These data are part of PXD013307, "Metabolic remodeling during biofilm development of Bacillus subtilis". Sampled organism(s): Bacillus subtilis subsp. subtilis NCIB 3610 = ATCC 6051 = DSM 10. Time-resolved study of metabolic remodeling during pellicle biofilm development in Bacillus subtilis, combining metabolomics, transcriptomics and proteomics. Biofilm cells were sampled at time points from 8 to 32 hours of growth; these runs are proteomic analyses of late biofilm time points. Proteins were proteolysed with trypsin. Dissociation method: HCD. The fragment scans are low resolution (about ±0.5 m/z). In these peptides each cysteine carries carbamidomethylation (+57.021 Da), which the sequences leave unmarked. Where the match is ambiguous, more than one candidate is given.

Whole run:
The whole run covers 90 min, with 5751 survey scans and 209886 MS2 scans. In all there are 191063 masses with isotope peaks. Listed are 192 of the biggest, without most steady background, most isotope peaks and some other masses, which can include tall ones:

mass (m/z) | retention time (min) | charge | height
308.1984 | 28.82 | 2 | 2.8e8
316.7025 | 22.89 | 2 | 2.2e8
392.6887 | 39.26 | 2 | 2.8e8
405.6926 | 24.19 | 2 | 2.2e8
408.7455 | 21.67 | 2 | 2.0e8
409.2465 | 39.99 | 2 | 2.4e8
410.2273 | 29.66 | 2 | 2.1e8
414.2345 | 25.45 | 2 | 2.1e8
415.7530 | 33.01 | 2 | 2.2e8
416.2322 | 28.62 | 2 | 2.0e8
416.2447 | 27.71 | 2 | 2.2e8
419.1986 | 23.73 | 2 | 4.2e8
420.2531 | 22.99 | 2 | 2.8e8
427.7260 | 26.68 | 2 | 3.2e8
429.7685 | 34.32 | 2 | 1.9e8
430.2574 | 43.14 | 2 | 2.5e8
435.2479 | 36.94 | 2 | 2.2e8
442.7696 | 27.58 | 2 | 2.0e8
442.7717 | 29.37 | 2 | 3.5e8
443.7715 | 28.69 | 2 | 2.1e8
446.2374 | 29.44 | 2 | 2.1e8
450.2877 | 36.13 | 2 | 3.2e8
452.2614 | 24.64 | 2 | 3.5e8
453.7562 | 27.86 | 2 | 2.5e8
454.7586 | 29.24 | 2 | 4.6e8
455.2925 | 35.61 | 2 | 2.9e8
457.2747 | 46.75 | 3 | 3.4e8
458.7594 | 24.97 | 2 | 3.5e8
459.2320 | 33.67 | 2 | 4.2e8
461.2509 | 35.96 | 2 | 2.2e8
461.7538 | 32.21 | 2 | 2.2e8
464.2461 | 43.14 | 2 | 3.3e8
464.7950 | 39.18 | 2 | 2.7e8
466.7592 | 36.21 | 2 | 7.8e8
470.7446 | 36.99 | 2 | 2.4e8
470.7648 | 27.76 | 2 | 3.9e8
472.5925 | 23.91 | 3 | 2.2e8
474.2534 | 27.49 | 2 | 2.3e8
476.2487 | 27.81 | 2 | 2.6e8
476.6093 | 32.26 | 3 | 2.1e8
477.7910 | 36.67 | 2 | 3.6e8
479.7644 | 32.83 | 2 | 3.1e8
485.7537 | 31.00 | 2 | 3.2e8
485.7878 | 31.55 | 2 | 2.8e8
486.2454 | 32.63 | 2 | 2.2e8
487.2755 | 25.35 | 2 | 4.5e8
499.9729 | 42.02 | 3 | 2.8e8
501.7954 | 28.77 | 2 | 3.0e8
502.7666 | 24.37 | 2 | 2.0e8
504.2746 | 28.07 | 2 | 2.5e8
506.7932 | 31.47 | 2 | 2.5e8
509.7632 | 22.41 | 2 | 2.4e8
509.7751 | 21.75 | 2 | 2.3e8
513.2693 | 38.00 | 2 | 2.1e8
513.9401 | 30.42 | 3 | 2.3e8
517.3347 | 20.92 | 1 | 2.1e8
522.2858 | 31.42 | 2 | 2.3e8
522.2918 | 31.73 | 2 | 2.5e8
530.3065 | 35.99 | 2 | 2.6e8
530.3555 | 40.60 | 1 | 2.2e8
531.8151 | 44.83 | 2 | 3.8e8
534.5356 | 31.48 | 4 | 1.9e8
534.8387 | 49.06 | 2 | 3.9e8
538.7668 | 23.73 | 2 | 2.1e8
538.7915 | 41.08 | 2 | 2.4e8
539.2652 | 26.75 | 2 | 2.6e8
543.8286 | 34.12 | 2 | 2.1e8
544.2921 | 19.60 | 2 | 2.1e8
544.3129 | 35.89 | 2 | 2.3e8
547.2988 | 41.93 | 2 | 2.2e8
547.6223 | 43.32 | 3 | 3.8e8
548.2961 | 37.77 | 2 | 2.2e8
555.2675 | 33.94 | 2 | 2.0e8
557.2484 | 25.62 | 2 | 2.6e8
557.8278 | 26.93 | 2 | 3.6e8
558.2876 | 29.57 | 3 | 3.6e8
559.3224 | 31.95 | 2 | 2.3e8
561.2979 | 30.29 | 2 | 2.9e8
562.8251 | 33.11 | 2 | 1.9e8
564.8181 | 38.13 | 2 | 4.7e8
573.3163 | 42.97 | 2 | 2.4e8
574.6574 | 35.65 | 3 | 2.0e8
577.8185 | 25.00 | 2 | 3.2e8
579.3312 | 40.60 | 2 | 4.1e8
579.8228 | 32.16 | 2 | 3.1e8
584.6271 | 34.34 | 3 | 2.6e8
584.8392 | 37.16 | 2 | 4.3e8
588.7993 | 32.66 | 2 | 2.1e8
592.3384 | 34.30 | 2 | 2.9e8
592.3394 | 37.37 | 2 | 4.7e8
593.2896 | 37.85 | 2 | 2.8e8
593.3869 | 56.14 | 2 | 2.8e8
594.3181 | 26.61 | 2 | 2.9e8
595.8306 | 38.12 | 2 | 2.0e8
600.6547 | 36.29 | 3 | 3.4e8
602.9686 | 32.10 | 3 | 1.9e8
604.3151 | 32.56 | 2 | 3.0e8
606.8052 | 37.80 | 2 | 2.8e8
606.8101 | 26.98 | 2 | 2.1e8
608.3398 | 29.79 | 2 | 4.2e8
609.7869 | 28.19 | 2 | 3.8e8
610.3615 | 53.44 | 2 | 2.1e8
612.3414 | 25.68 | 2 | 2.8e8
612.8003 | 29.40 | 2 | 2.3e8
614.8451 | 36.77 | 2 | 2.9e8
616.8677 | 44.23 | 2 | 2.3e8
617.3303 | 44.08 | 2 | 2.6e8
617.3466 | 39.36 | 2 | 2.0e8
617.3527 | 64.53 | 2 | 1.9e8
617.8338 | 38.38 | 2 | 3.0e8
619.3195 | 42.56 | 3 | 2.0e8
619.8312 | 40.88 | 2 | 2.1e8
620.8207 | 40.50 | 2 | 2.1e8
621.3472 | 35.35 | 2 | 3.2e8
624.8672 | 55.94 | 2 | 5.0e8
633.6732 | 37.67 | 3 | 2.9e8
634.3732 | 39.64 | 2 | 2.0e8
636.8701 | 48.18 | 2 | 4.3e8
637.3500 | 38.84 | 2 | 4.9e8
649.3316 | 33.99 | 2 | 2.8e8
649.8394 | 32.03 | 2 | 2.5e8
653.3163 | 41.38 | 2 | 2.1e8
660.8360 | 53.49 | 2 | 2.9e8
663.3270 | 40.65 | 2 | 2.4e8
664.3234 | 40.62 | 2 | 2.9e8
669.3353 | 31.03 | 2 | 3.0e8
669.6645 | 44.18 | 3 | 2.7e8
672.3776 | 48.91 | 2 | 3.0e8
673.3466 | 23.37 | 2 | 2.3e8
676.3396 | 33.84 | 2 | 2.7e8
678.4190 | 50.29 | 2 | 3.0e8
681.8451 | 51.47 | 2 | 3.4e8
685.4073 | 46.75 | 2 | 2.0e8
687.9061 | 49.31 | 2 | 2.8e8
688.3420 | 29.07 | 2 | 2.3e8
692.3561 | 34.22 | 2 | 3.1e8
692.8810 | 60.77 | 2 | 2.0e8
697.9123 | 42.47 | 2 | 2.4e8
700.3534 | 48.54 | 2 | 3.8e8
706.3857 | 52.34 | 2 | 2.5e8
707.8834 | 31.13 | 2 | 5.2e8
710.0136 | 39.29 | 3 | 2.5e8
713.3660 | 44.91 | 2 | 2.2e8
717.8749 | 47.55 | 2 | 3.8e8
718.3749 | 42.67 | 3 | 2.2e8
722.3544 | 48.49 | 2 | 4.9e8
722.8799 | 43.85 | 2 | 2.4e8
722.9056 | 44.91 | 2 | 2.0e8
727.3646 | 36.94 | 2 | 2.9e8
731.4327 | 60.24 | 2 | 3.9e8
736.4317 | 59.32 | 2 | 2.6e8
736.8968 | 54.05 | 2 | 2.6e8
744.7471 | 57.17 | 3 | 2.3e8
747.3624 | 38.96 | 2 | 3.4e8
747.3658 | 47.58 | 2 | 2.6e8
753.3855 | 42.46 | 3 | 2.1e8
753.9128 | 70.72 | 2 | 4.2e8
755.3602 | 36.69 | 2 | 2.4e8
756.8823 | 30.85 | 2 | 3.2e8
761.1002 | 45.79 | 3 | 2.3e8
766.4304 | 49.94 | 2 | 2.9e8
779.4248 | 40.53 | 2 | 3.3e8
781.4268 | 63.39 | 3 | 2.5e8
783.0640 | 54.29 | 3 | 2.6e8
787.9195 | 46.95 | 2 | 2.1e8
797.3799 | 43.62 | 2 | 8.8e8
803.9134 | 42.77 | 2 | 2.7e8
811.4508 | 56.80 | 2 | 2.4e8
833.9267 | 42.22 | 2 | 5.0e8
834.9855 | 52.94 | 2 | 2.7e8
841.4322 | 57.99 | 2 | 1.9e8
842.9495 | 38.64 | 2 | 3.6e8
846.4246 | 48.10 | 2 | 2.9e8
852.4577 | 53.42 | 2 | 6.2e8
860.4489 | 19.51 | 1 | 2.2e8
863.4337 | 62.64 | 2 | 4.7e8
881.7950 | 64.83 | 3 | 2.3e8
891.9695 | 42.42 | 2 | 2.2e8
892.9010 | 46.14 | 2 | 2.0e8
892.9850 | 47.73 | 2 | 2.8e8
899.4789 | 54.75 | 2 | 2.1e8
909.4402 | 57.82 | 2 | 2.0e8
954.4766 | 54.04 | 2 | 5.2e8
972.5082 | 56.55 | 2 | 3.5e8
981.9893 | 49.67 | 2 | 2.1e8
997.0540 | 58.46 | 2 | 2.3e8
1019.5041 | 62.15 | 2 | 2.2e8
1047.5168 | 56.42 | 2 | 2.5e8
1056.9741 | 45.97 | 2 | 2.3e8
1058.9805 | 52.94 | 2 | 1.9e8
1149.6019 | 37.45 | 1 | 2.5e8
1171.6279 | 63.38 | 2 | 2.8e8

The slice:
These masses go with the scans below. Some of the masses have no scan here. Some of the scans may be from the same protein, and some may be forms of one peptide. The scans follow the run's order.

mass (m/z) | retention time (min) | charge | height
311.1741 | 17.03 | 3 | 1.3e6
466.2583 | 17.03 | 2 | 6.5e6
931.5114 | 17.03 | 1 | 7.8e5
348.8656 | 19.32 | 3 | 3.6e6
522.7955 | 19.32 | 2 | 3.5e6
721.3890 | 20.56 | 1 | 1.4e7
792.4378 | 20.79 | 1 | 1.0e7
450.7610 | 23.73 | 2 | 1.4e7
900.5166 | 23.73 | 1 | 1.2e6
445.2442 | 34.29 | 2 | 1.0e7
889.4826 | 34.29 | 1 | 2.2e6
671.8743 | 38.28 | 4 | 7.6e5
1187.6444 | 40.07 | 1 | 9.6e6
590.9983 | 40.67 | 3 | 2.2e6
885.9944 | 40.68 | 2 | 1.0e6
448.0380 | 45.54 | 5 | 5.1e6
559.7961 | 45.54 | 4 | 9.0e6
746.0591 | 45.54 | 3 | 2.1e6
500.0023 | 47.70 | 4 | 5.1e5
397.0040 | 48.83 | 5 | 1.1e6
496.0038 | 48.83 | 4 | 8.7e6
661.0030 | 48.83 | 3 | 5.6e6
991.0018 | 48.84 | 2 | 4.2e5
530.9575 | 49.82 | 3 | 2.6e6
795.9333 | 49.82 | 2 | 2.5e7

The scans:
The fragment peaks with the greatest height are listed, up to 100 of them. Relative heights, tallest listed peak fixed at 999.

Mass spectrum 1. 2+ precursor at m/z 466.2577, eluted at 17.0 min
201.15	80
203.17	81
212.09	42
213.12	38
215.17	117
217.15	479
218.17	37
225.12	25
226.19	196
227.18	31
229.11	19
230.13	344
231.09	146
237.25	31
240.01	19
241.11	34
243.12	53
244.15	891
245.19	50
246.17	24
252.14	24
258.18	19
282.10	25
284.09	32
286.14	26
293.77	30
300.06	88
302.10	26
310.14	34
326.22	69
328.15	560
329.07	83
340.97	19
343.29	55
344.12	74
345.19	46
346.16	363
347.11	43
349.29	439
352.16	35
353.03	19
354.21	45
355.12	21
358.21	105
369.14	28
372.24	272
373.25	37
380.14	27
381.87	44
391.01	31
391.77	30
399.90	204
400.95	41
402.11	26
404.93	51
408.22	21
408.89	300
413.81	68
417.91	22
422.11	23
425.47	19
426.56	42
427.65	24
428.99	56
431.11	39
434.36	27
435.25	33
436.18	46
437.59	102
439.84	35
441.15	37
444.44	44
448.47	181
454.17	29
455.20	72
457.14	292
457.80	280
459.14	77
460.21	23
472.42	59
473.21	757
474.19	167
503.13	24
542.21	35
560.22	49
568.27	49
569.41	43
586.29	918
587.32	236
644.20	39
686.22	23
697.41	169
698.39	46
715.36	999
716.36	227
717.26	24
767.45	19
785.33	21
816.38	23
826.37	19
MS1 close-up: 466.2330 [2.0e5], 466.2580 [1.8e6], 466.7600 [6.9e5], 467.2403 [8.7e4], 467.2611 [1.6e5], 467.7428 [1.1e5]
Sequences that fit:
- DTEITKPK | very high
From: Arginine transport ATP-binding protein ArtM (artM, P54537)
Peak assignments: 217.15 -> b2, 226.19 -> y2-H2O, 244.15 -> y2, 328.15 -> b3-H2O, 346.16 -> b3, 358.21 -> y6++, 372.24 -> y3, 373.25 -> y3 isotope, 399.90 -> y7-H2O++, 408.89 -> y7++, 441.15 -> b4-H2O, 457.14 -> p-H2O++, 459.14 -> b4, 460.21 -> b4 isotope, 473.21 -> y4, 474.19 -> y4 isotope, 542.21 -> b5-H2O, 560.22 -> b5, 586.29 -> y5, 587.32 -> y5 isotope, 697.41 -> y6-H2O, 715.36 -> y6, 716.36 -> y6 isotope, 785.33 -> b7, 816.38 -> y7

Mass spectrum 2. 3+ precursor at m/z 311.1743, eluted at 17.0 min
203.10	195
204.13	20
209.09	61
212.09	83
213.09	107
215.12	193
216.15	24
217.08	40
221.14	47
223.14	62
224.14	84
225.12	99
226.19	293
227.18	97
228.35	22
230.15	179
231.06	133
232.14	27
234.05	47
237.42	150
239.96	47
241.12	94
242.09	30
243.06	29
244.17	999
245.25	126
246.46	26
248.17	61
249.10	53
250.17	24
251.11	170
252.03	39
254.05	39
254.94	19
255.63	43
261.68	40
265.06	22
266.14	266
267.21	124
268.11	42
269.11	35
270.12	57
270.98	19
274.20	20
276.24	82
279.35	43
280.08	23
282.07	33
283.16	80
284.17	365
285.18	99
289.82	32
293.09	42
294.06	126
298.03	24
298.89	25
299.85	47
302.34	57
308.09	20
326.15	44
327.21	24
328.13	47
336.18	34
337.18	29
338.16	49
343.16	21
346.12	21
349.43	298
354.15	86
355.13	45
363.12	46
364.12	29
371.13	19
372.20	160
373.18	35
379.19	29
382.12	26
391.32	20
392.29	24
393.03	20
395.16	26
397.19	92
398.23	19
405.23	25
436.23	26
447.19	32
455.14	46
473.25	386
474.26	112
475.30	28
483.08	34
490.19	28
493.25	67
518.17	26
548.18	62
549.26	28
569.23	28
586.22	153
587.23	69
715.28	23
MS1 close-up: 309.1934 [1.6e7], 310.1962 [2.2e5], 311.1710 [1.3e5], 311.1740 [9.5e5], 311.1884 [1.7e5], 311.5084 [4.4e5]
The same neutral mass as scan 1, at another charge and at about the same time. The peaks in common include that scan's b2, b3, y2, y3, y4 and y5.
Sequences that fit:
- DTEITKPK | very high
From: Arginine transport ATP-binding protein ArtM (artM, P54537)
Peak assignments: 217.08 -> b2, 226.19 -> y2-H2O, 230.15 -> b4++, 237.42 -> y4++, 244.17 -> y2, 294.06 -> y5++, 346.12 -> b3, 354.15 -> y3-H2O, 372.20 -> y3, 373.18 -> y3 isotope, 473.25 -> y4, 474.26 -> y4 isotope, 586.22 -> y5, 587.23 -> y5 isotope

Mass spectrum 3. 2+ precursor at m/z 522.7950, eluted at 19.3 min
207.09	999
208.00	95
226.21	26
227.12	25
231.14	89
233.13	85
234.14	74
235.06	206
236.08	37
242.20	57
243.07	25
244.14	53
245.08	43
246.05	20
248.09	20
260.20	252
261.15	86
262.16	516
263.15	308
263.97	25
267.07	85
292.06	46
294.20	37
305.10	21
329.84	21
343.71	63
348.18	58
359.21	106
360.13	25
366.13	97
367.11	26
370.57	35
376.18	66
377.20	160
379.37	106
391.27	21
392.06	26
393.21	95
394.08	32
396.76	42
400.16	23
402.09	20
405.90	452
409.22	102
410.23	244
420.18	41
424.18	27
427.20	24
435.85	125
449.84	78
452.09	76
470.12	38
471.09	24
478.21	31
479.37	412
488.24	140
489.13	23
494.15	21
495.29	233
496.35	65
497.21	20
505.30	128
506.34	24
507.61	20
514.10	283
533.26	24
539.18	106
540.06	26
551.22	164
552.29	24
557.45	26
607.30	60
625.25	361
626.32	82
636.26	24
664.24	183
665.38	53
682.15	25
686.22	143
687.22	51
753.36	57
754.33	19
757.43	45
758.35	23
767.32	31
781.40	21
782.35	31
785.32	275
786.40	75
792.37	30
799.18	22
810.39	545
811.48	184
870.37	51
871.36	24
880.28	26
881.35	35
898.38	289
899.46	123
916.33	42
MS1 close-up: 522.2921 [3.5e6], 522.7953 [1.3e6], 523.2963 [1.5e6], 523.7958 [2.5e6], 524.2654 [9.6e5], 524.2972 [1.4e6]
Sequences that fit:
- SFGKHEVLK | very high
From: Arginine transport ATP-binding protein ArtM (artM, P54537)
Peak assignments: 207.09 -> a2, 235.06 -> b2, 260.20 -> y2, 292.06 -> b3, 359.21 -> y3, 360.13 -> y3 isotope, 377.20 -> y6++, 393.21 -> b7++, 402.09 -> b4-H2O, 405.90 -> y7++, 420.18 -> b4, 479.37 -> y8++, 488.24 -> y4, 489.13 -> y4 isotope, 539.18 -> b5-H2O, 540.06 -> b5-H2O isotope, 607.30 -> y5-H2O, 625.25 -> y5, 626.32 -> y5 isotope, 686.22 -> b6, 687.22 -> b6 isotope, 753.36 -> y6, 754.33 -> y6 isotope, 767.32 -> b7-H2O, 785.32 -> b7, 786.40 -> b7 isotope, 792.37 -> y7-H2O, 810.39 -> y7, 811.48 -> y7 isotope, 881.35 -> b8-NH3, 898.38 -> b8, 899.46 -> b8 isotope

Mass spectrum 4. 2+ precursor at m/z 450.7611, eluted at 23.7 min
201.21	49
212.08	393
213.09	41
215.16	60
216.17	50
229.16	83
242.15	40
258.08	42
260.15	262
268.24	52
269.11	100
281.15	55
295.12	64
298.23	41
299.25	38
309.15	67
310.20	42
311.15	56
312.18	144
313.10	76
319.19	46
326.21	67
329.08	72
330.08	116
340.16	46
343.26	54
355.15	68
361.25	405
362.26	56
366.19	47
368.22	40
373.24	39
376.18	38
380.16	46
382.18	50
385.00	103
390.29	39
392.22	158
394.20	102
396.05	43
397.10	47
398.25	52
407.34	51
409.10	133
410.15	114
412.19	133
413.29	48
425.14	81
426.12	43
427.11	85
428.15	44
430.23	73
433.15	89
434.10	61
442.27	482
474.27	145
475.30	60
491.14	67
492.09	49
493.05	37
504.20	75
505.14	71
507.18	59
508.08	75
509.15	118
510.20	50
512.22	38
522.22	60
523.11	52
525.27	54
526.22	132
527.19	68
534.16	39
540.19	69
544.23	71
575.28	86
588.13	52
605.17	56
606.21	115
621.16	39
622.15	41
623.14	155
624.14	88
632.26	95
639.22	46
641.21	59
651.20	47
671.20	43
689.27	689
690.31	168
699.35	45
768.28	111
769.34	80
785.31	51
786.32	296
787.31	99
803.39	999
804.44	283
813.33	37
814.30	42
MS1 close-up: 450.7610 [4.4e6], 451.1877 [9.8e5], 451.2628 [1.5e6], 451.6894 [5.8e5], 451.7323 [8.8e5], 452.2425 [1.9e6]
Sequences that fit:
- PNGGTITIK | very high
From: Arginine transport ATP-binding protein ArtM (artM, P54537)
Peak assignments: 212.08 -> b2, 242.15 -> y2-H2O, 260.15 -> y2, 269.11 -> b3, 361.25 -> y3, 362.26 -> y3 isotope, 409.10 -> b5-H2O, 427.11 -> b5, 474.27 -> y4, 475.30 -> y4 isotope, 522.22 -> b6-H2O, 540.19 -> b6, 575.28 -> y5, 632.26 -> y6, 641.21 -> b7, 689.27 -> y7, 690.31 -> y7 isotope, 803.39 -> y8, 804.44 -> y8 isotope

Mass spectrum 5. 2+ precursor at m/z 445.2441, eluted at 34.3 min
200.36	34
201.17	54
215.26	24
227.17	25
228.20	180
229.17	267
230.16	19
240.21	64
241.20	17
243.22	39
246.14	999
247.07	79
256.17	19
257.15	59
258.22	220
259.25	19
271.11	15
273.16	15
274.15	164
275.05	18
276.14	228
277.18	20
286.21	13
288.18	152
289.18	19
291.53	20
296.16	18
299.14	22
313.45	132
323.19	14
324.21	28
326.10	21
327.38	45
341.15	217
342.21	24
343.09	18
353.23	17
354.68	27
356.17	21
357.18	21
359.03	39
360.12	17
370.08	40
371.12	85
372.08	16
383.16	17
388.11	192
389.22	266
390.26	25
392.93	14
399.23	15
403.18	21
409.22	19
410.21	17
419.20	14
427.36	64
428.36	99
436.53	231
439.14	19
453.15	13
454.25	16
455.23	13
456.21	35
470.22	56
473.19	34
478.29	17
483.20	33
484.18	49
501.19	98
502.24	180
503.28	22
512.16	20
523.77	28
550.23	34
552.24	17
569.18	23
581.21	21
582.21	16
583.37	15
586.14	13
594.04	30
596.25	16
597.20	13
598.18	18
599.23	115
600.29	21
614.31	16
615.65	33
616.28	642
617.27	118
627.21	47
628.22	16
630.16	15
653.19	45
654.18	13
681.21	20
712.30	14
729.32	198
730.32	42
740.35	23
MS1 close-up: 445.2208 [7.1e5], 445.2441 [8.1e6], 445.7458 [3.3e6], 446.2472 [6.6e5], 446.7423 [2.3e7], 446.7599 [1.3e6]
Sequences that fit:
- CLNLLEK | very high
From: Arginine transport ATP-binding protein ArtM (artM, P54537)
Peak assignments: 246.14 -> a2, 274.15 -> b2, 276.14 -> y2, 370.08 -> b3-H2O, 371.12 -> b3-NH3, 372.08 -> b3-NH3 isotope, 388.11 -> b3, 389.22 -> y3, 390.26 -> y3 isotope, 436.53 -> p-H2O++, 473.19 -> a4, 483.20 -> b4-H2O, 501.19 -> b4, 502.24 -> y4, 503.28 -> y4 isotope, 616.28 -> y5, 617.27 -> y5 isotope, 729.32 -> y6, 730.32 -> y6 isotope

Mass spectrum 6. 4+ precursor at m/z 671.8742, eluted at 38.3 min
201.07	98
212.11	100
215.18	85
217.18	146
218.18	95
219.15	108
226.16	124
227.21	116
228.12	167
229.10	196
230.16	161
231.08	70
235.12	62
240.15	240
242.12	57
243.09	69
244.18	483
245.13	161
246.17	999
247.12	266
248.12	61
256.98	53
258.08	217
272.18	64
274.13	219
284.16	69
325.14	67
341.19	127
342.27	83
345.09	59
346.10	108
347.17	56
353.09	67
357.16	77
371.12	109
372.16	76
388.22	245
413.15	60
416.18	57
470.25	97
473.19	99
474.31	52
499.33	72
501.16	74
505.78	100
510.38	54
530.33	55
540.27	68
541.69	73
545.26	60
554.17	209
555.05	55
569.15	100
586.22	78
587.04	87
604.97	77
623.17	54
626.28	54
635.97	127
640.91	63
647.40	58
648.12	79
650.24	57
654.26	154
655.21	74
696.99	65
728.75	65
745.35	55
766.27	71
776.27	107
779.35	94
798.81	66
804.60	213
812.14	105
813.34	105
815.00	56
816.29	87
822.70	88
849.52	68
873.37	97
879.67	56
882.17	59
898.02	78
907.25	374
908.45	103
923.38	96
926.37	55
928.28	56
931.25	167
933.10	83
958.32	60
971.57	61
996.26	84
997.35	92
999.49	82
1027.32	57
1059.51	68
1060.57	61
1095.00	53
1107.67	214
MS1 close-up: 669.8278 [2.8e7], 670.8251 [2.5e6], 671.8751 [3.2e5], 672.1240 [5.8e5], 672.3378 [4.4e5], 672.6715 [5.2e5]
Sequences that fit:
- CLNLLEKPNGGTITIKDTEITKPK at M+1 | moderate
- CLNLLEKPN[Deamidated]GGTITIKDTEITKPK | very low
From: Arginine transport ATP-binding protein ArtM (artM, P54537)
Peak assignments, assuming the first: 226.16 -> y2-H2O, 244.18 -> y2, 246.17 -> a2, 274.13 -> b2, 371.12 -> b3-NH3, 388.22 -> b3, 473.19 -> y4, 501.16 -> b4, 587.04 -> y10++, 907.25 -> y17++, 1059.51 -> y9

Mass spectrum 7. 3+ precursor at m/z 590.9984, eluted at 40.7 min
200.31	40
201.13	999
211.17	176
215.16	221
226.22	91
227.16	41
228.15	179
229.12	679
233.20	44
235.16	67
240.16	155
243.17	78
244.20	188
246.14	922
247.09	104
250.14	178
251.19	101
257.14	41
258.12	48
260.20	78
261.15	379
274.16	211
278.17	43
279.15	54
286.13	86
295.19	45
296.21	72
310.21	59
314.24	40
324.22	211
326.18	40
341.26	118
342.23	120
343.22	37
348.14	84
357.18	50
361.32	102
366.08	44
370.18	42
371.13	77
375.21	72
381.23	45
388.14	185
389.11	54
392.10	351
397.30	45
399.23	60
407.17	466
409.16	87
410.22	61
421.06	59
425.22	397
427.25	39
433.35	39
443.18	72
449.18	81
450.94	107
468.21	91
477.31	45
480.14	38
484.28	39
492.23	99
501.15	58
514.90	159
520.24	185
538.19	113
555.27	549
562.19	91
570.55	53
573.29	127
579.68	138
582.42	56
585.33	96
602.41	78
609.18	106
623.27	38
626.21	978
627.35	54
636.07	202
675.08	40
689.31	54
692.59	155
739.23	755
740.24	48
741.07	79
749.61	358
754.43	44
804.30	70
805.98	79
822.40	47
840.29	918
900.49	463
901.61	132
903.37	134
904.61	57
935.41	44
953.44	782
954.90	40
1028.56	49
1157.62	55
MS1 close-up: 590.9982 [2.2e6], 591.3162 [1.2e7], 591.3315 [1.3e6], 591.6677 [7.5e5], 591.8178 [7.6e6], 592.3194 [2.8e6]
Relative to scan 4, the neutral mass is about 870.47 Da heavier. Recurring here: scan 4's y2, y3 and y7.
Sequences that fit:
- CLNLLEKPNGGTITIK | very high
From: Arginine transport ATP-binding protein ArtM (artM, P54537)
Peak assignments: 243.17 -> y2-NH3, 246.14 -> a2, 260.20 -> y2, 274.16 -> b2, 361.32 -> y3, 370.18 -> b3-H2O, 371.13 -> b3-NH3, 388.14 -> b3, 389.11 -> b3 isotope, 450.94 -> y9++, 501.15 -> b4, 514.90 -> y10++, 579.68 -> y11++, 585.33 -> p-H2O+++, 636.07 -> y12++, 689.31 -> y7, 692.59 -> y13++, 749.61 -> y14++, 805.98 -> y15++, 900.49 -> y9, 901.61 -> y9 isotope, 1028.56 -> y10, 1157.62 -> y11

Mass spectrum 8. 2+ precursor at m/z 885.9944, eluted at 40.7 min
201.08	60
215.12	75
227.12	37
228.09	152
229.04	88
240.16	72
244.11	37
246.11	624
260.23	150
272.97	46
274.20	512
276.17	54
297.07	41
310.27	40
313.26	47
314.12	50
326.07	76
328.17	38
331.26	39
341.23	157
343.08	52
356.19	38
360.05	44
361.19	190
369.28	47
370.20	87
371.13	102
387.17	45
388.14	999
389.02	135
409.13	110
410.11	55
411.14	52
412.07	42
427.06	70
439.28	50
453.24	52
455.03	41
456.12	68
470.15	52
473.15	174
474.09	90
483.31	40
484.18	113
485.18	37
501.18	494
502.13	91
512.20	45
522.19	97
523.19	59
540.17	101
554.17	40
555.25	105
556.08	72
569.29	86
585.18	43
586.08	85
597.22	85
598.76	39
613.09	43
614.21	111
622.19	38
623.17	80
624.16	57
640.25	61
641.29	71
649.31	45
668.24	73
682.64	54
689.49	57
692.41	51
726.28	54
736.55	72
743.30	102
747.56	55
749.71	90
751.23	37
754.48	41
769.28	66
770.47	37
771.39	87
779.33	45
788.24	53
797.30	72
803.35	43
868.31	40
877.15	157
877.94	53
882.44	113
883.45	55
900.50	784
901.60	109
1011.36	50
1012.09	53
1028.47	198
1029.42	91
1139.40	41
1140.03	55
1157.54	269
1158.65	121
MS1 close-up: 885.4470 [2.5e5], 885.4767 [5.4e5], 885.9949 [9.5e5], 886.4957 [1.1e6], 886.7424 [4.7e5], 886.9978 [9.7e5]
Same neutral mass as scan 7, in a different charge state and at about the same time. Recurring here: scan 7's b4, y2, y3, y7, y9, y10, y11 and y14++.
Sequences that fit:
- CLNLLEKPNGGTITIK | very high
From: Arginine transport ATP-binding protein ArtM (artM, P54537)
Peak assignments: 246.11 -> a2, 260.23 -> y2, 274.20 -> b2, 360.05 -> a3, 361.19 -> y3, 370.20 -> b3-H2O, 371.13 -> b3-NH3, 388.14 -> b3, 389.02 -> b3 isotope, 473.15 -> a4, 484.18 -> b4-NH3, 485.18 -> b4-NH3 isotope, 501.18 -> b4, 502.13 -> b4 isotope, 597.22 -> b5-NH3, 614.21 -> b5, 689.49 -> y7, 726.28 -> b6-NH3, 743.30 -> b6, 749.71 -> y14++, 803.35 -> y8, 877.15 -> p-H2O++, 882.44 -> y9-H2O, 900.50 -> y9, 901.60 -> y9 isotope, 1028.47 -> y10, 1029.42 -> y10 isotope, 1157.54 -> y11, 1158.65 -> y11 isotope

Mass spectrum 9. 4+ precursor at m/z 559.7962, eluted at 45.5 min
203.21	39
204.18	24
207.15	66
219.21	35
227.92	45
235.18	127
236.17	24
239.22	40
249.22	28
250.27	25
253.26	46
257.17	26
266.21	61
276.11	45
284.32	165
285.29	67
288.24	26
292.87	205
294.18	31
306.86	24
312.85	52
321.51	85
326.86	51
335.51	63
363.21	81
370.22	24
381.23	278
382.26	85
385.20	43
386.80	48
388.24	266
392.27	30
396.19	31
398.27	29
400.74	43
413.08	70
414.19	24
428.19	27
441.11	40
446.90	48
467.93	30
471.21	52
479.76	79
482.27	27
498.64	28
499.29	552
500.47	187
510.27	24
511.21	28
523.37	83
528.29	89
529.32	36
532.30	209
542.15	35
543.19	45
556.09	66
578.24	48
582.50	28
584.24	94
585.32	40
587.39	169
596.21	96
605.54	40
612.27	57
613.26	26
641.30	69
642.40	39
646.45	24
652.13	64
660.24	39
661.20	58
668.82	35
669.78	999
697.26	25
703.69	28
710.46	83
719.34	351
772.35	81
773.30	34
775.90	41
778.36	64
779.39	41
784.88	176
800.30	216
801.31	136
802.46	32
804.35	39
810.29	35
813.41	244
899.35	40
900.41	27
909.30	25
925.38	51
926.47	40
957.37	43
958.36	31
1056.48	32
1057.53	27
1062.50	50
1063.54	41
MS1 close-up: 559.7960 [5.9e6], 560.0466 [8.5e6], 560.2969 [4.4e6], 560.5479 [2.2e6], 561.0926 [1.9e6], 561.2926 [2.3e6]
Sequences that fit:
- VRENIGMVFQHFHLFPHK | very high
From: Arginine transport ATP-binding protein ArtM (artM, P54537)
Peak assignments: 284.32 -> y2, 321.51 -> y5++, 363.21 -> y3-H2O, 381.23 -> y3, 382.26 -> y3 isotope, 385.20 -> b3, 499.29 -> b4, 500.47 -> b4 isotope, 528.29 -> y4, 529.32 -> y4 isotope, 596.21 -> y9++, 612.27 -> b5, 613.26 -> b5 isotope, 669.78 -> y10++, 719.34 -> y11++, 772.35 -> a7, 778.36 -> y6, 779.39 -> y6 isotope, 784.88 -> y12++, 800.30 -> b7, 801.31 -> b7 isotope, 813.41 -> y13++, 1062.50 -> y8, 1063.54 -> y8 isotope

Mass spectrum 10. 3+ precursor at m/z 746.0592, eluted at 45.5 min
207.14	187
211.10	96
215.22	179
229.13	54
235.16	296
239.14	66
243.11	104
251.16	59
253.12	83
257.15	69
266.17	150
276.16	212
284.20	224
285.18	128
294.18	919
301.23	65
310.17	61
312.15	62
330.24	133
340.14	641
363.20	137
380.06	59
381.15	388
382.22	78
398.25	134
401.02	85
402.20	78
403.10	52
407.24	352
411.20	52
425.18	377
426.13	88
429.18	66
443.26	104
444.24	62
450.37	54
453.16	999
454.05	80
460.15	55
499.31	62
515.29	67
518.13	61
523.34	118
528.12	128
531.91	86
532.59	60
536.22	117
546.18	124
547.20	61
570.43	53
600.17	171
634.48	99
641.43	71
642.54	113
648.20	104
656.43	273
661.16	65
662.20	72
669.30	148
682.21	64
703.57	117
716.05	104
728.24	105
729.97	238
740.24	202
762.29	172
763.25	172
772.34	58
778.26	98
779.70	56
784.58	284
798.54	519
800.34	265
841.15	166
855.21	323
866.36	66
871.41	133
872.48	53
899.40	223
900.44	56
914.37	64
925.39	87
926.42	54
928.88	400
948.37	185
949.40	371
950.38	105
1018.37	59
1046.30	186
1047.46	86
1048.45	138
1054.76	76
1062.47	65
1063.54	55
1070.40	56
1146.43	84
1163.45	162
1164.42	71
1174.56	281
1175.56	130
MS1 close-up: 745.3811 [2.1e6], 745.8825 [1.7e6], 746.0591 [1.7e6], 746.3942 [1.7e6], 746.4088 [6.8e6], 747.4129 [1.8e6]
Same neutral mass as scan 9, at another charge and at about the same time. Shared peaks include that scan's b4, b7, y2, y3, y4, y6, y8 and y12++.
Sequences that fit:
- VRENIGMVFQHFHLFPHK | very high
From: Arginine transport ATP-binding protein ArtM (artM, P54537)
Peak assignments: 239.14 -> b2-NH3, 284.20 -> y2, 363.20 -> y3-H2O, 381.15 -> y3, 382.22 -> y3 isotope, 450.37 -> b8++, 499.31 -> b4, 528.12 -> y4, 531.91 -> y8++, 656.43 -> b11++, 669.30 -> b6 or y10++, 729.97 -> b12++, 740.24 -> p-H2O+++, 772.34 -> a7, 778.26 -> y6, 784.58 -> y12++, 798.54 -> b13++, 800.34 -> b7, 855.21 -> b14++, 871.41 -> a8, 899.40 -> b8, 900.44 -> b8 isotope, 925.39 -> y7, 928.88 -> b15++, 1062.47 -> y8, 1063.54 -> y8 isotope, 1174.56 -> b10, 1175.56 -> b10 isotope

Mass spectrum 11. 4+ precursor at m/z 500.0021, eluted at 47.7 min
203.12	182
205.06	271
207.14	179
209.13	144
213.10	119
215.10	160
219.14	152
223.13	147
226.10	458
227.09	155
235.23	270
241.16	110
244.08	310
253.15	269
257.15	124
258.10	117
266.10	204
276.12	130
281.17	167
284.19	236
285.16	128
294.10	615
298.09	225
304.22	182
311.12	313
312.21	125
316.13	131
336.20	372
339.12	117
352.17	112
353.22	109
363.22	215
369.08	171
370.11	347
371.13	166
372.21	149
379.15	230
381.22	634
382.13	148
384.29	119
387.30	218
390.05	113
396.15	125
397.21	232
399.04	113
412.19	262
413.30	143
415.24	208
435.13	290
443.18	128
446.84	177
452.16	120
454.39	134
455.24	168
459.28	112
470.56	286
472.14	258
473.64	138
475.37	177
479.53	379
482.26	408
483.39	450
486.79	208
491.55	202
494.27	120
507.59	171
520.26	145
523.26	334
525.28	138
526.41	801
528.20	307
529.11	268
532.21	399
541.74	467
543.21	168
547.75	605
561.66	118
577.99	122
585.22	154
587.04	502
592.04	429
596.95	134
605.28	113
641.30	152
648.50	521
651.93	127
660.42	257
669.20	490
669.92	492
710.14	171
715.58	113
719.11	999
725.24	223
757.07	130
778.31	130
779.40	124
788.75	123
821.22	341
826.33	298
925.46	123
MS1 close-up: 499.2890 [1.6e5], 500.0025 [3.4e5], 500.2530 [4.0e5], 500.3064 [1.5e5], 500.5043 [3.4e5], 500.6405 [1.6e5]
Against scan 9, this peptide measures about 239.18 Da lighter. Recurring here: that scan's y2, y3, y4, y6 and y11++.
Sequences that fit:
- ENIGM[Oxidation]VFQHFHLFPHK | very high
From: Arginine transport ATP-binding protein ArtM (artM, P54537)
Peak assignments: 226.10 -> b2-H2O, 244.08 -> b2, 284.19 -> y2, 381.22 -> y3, 382.13 -> y3 isotope, 528.20 -> y4, 532.21 -> y8++, 547.75 -> y13+++, 641.30 -> y5, 669.20 -> y10++, 719.11 -> y11++, 778.31 -> y6, 821.22 -> y13++, 925.46 -> y7

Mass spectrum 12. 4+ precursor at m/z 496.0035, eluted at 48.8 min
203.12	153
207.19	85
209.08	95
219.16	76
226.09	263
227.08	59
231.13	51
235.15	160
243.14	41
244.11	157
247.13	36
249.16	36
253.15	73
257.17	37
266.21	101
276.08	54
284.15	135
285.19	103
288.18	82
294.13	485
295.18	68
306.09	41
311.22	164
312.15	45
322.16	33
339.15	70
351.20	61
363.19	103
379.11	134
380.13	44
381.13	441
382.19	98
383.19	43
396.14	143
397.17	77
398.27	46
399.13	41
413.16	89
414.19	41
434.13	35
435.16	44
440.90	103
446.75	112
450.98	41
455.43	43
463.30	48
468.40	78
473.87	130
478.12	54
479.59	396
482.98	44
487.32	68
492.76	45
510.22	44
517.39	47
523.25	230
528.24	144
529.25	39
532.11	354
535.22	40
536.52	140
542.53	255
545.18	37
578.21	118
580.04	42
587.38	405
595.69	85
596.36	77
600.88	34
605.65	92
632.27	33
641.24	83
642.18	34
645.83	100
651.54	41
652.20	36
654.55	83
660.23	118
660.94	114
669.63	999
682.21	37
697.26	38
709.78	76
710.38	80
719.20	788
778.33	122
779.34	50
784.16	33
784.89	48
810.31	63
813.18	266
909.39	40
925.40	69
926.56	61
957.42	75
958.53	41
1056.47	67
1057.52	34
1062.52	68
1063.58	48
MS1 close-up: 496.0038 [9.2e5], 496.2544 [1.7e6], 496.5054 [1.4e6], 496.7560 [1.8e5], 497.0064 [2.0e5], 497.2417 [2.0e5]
Relative to scan 11, this peptide measures about 15.99 Da lighter. Shared peaks include that scan's y3, y4, y5, y6, y7, y8++, y10++ and y11++. Moved by the same mass, divided by the ion's charge: scan 11's y13++ to 813.18, y13+++ to 542.53.
Sequences that fit:
- ENIGMVFQHFHLFPHK | very high
From: Arginine transport ATP-binding protein ArtM (artM, P54537)
Peak assignments: 226.09 -> b2-H2O, 244.11 -> b2, 266.21 -> y2-H2O, 284.15 -> y2, 339.15 -> b3-H2O, 363.19 -> y3-H2O, 381.13 -> y3, 382.19 -> y3 isotope, 396.14 -> b4-H2O or b7++, 446.75 -> y10+++, 479.59 -> y11+++, 510.22 -> y4-H2O, 528.24 -> y4, 529.25 -> y4 isotope, 532.11 -> y8++, 542.53 -> y13+++, 545.18 -> b5, 595.69 -> y9++, 641.24 -> y5, 642.18 -> y5 isotope, 669.63 -> y10++, 719.20 -> y11++, 778.33 -> y6, 779.34 -> y6 isotope, 813.18 -> y13++, 925.40 -> y7, 1056.47 -> b9, 1057.52 -> b9 isotope, 1062.52 -> y8, 1063.58 -> y8 isotope

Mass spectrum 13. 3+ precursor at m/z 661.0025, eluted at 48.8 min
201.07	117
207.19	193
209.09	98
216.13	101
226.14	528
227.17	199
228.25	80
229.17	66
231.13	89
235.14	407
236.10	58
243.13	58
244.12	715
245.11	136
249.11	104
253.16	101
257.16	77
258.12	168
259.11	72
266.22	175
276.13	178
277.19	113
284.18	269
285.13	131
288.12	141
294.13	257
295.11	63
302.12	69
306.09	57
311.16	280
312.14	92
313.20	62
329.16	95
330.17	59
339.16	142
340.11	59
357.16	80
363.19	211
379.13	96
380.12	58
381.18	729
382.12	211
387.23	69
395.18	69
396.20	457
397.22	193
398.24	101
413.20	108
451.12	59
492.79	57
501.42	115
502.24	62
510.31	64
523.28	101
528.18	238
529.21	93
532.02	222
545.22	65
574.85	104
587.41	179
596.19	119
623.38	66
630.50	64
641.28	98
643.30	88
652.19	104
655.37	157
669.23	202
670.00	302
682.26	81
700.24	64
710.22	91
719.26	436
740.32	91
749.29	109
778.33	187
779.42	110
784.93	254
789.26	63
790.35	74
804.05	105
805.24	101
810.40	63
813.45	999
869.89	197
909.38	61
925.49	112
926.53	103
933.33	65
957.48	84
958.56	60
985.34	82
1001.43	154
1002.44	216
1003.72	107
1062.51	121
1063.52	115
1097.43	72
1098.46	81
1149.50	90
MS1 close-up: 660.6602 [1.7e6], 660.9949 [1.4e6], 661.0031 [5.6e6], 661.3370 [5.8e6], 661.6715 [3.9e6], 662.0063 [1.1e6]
Same neutral mass as scan 12, in a different charge state and at about the same time. Recurring here: that scan's y3, y5, y6, y7, y8, y8++, y10++ and y11++.
Sequences that fit:
- ENIGMVFQHFHLFPHK | very high
From: Arginine transport ATP-binding protein ArtM (artM, P54537)
Peak assignments: 216.13 -> a2, 226.14 -> b2-H2O, 244.12 -> b2, 284.18 -> y2, 329.16 -> a3, 339.16 -> b3-H2O, 357.16 -> b3, 363.19 -> y3-H2O, 381.18 -> y3, 382.12 -> y3 isotope, 396.20 -> b4-H2O or b7++, 510.31 -> y4-H2O, 528.18 -> y4 or b5-NH3, 532.02 -> y8++, 545.22 -> b5, 623.38 -> y5-H2O, 641.28 -> y5, 669.23 -> y10++, 719.26 -> y11++, 778.33 -> y6, 779.42 -> y6 isotope, 925.49 -> y7, 1062.51 -> y8

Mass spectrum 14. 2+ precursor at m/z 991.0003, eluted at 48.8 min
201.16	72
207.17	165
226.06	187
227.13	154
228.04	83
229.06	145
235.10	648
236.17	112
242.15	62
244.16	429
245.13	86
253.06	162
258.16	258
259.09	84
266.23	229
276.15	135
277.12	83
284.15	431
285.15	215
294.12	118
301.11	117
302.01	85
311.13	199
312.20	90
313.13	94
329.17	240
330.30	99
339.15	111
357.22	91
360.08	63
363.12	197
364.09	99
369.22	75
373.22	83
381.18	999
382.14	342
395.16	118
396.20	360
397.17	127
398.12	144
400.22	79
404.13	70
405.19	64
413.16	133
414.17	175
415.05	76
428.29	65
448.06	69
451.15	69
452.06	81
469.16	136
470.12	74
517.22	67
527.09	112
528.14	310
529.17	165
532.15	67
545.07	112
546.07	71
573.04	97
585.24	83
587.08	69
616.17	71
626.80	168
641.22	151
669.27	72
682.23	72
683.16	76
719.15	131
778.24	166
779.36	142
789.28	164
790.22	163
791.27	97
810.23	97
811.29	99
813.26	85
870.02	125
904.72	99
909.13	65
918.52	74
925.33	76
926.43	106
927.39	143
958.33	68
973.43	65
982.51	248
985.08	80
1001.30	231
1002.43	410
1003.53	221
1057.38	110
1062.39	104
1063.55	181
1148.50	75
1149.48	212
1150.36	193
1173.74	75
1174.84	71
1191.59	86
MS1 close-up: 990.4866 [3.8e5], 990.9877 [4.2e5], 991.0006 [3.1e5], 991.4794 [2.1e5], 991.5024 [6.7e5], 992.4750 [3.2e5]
Same neutral mass as scan 13, at another charge and at about the same time. Recurring here: that scan's b5, y2, y3, y5, y6, y7, y8 and y10++.
Sequences that fit:
- ENIGMVFQHFHLFPHK | very high
From: Arginine transport ATP-binding protein ArtM (artM, P54537)
Peak assignments: 226.06 -> b2-H2O, 244.16 -> b2, 266.23 -> y2-H2O, 284.15 -> y2, 329.17 -> a3, 339.15 -> b3-H2O, 357.22 -> b3, 363.12 -> y3-H2O, 381.18 -> y3, 382.14 -> y3 isotope, 396.20 -> b4-H2O, 414.17 -> b4, 517.22 -> a5, 527.09 -> b5-H2O, 528.14 -> y4, 545.07 -> b5, 616.17 -> a6, 641.22 -> y5, 669.27 -> y10++, 778.24 -> y6, 925.33 -> y7, 926.43 -> y15++, 1062.39 -> y8

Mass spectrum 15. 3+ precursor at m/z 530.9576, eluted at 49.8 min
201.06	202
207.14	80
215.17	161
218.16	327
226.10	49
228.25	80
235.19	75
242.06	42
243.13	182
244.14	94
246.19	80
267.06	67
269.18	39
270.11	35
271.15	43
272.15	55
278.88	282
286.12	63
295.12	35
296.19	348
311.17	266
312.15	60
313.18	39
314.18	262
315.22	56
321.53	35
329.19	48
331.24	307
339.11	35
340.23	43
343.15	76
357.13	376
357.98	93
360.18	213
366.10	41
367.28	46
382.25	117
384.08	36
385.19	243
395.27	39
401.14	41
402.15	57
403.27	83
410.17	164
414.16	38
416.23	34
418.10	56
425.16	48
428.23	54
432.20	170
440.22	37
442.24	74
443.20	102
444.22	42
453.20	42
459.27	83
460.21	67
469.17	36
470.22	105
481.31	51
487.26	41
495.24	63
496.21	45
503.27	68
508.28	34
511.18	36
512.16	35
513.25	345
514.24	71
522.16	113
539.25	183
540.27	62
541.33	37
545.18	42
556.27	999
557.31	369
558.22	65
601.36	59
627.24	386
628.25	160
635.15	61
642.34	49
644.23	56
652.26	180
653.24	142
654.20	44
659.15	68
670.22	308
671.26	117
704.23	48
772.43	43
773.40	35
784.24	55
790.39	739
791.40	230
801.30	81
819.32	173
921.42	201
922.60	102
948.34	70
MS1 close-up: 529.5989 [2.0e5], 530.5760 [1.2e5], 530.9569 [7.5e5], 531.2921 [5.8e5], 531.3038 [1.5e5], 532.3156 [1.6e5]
Sequences that fit:
- TVLENIMYAPVNVK | very high
From: Arginine transport ATP-binding protein ArtM (artM, P54537)
Peak assignments: 201.06 -> b2, 246.19 -> y2, 286.12 -> a3, 296.19 -> b3-H2O, 314.18 -> b3, 343.15 -> y3-NH3, 360.18 -> y3, 425.16 -> b4-H2O, 442.24 -> y4-NH3, 443.20 -> b4, 444.22 -> b4 isotope, 459.27 -> y4, 539.25 -> b5-H2O or y5-NH3, 556.27 -> y5, 627.24 -> y6, 628.25 -> y6 isotope, 652.26 -> b6-H2O, 670.22 -> b6, 671.26 -> b6 isotope, 790.39 -> y7, 791.40 -> y7 isotope, 801.30 -> b7, 921.42 -> y8, 922.60 -> y8 isotope

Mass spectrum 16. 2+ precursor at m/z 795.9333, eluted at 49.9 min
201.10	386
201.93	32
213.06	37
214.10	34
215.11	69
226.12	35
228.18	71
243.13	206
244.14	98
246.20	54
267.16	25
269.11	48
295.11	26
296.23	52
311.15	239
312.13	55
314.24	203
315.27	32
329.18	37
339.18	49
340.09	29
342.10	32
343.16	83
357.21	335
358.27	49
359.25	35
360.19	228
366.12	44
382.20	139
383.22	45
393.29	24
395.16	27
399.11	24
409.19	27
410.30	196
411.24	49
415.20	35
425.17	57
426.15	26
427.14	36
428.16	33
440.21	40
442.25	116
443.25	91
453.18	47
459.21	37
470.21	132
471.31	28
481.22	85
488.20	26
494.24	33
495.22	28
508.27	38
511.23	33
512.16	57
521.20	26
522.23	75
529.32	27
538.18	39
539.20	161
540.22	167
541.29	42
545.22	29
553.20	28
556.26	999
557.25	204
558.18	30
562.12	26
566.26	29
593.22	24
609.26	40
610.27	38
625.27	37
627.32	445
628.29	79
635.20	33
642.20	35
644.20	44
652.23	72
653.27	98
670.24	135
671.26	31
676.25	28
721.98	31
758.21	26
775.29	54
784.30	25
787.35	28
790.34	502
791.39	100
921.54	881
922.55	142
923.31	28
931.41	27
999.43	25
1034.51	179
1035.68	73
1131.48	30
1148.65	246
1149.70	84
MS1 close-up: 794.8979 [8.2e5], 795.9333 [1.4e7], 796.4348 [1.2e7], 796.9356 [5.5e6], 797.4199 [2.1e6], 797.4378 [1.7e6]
Same neutral mass as scan 15, in a different charge state and at about the same time. Recurring here: scan 15's b6, y2, y3, y4, y5, y6, y7 and y8.
Sequences that fit:
- TVLENIMYAPVNVK | very high
From: Arginine transport ATP-binding protein ArtM (artM, P54537)
Peak assignments: 201.10 -> b2, 228.18 -> y2-H2O, 246.20 -> y2, 296.23 -> b3-H2O, 314.24 -> b3, 343.16 -> y3-NH3, 360.19 -> y3, 415.20 -> a4, 425.17 -> b4-H2O, 442.25 -> y4-NH3, 443.25 -> b4, 459.21 -> y4, 529.32 -> a5, 539.20 -> b5-H2O, 540.22 -> b5-NH3, 541.29 -> b5-NH3 isotope, 556.26 -> y5, 557.25 -> b5, 558.18 -> b5 isotope, 627.32 -> y6, 628.29 -> y6 isotope, 653.27 -> b6-NH3, 670.24 -> b6, 671.26 -> b6 isotope, 790.34 -> y7, 791.39 -> y7 isotope, 921.54 -> y8, 922.55 -> y8 isotope, 1034.51 -> y9, 1035.68 -> y9 isotope, 1148.65 -> y10, 1149.70 -> y10 isotope

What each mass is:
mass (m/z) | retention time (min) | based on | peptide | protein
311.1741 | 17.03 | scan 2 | DTEITKPK | artM
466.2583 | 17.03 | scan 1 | DTEITKPK | artM
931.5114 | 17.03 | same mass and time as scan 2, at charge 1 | DTEITKPK | artM
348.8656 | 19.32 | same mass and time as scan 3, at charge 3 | SFGKHEVLK | artM
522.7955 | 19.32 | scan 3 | SFGKHEVLK | artM
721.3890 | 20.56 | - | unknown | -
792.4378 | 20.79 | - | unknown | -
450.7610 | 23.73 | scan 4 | PNGGTITIK | artM
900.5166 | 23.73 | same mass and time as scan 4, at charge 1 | PNGGTITIK | artM
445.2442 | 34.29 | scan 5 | CLNLLEK | artM
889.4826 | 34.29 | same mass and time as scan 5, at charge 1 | CLNLLEK | artM
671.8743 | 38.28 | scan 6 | CLNLLEKPNGGTITIKDTEITKPK at M+1 (uncertain) | artM
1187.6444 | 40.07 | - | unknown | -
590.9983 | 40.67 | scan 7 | CLNLLEKPNGGTITIK | artM
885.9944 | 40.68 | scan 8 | CLNLLEKPNGGTITIK | artM
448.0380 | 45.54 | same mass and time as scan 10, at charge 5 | VRENIGMVFQHFHLFPHK | artM
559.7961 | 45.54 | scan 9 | VRENIGMVFQHFHLFPHK | artM
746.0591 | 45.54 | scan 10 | VRENIGMVFQHFHLFPHK | artM
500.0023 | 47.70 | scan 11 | ENIGM[Oxidation]VFQHFHLFPHK | artM
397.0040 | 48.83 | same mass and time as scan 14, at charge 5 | ENIGMVFQHFHLFPHK | artM
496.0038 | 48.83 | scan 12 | ENIGMVFQHFHLFPHK | artM
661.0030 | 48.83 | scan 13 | ENIGMVFQHFHLFPHK | artM
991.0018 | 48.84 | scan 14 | ENIGMVFQHFHLFPHK | artM
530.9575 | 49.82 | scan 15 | TVLENIMYAPVNVK | artM
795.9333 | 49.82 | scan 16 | TVLENIMYAPVNVK | artM

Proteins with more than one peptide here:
- Scans 1, 2, 3, 4, 5, 6, 7, 8, 9, 10, 11, 12, 13, 14, 15 and 16: 9 peptides of Arginine transport ATP-binding protein ArtM (artM, P54537). These scans cover residues 10-18, 46-69 and 75-106 of its 240 residues.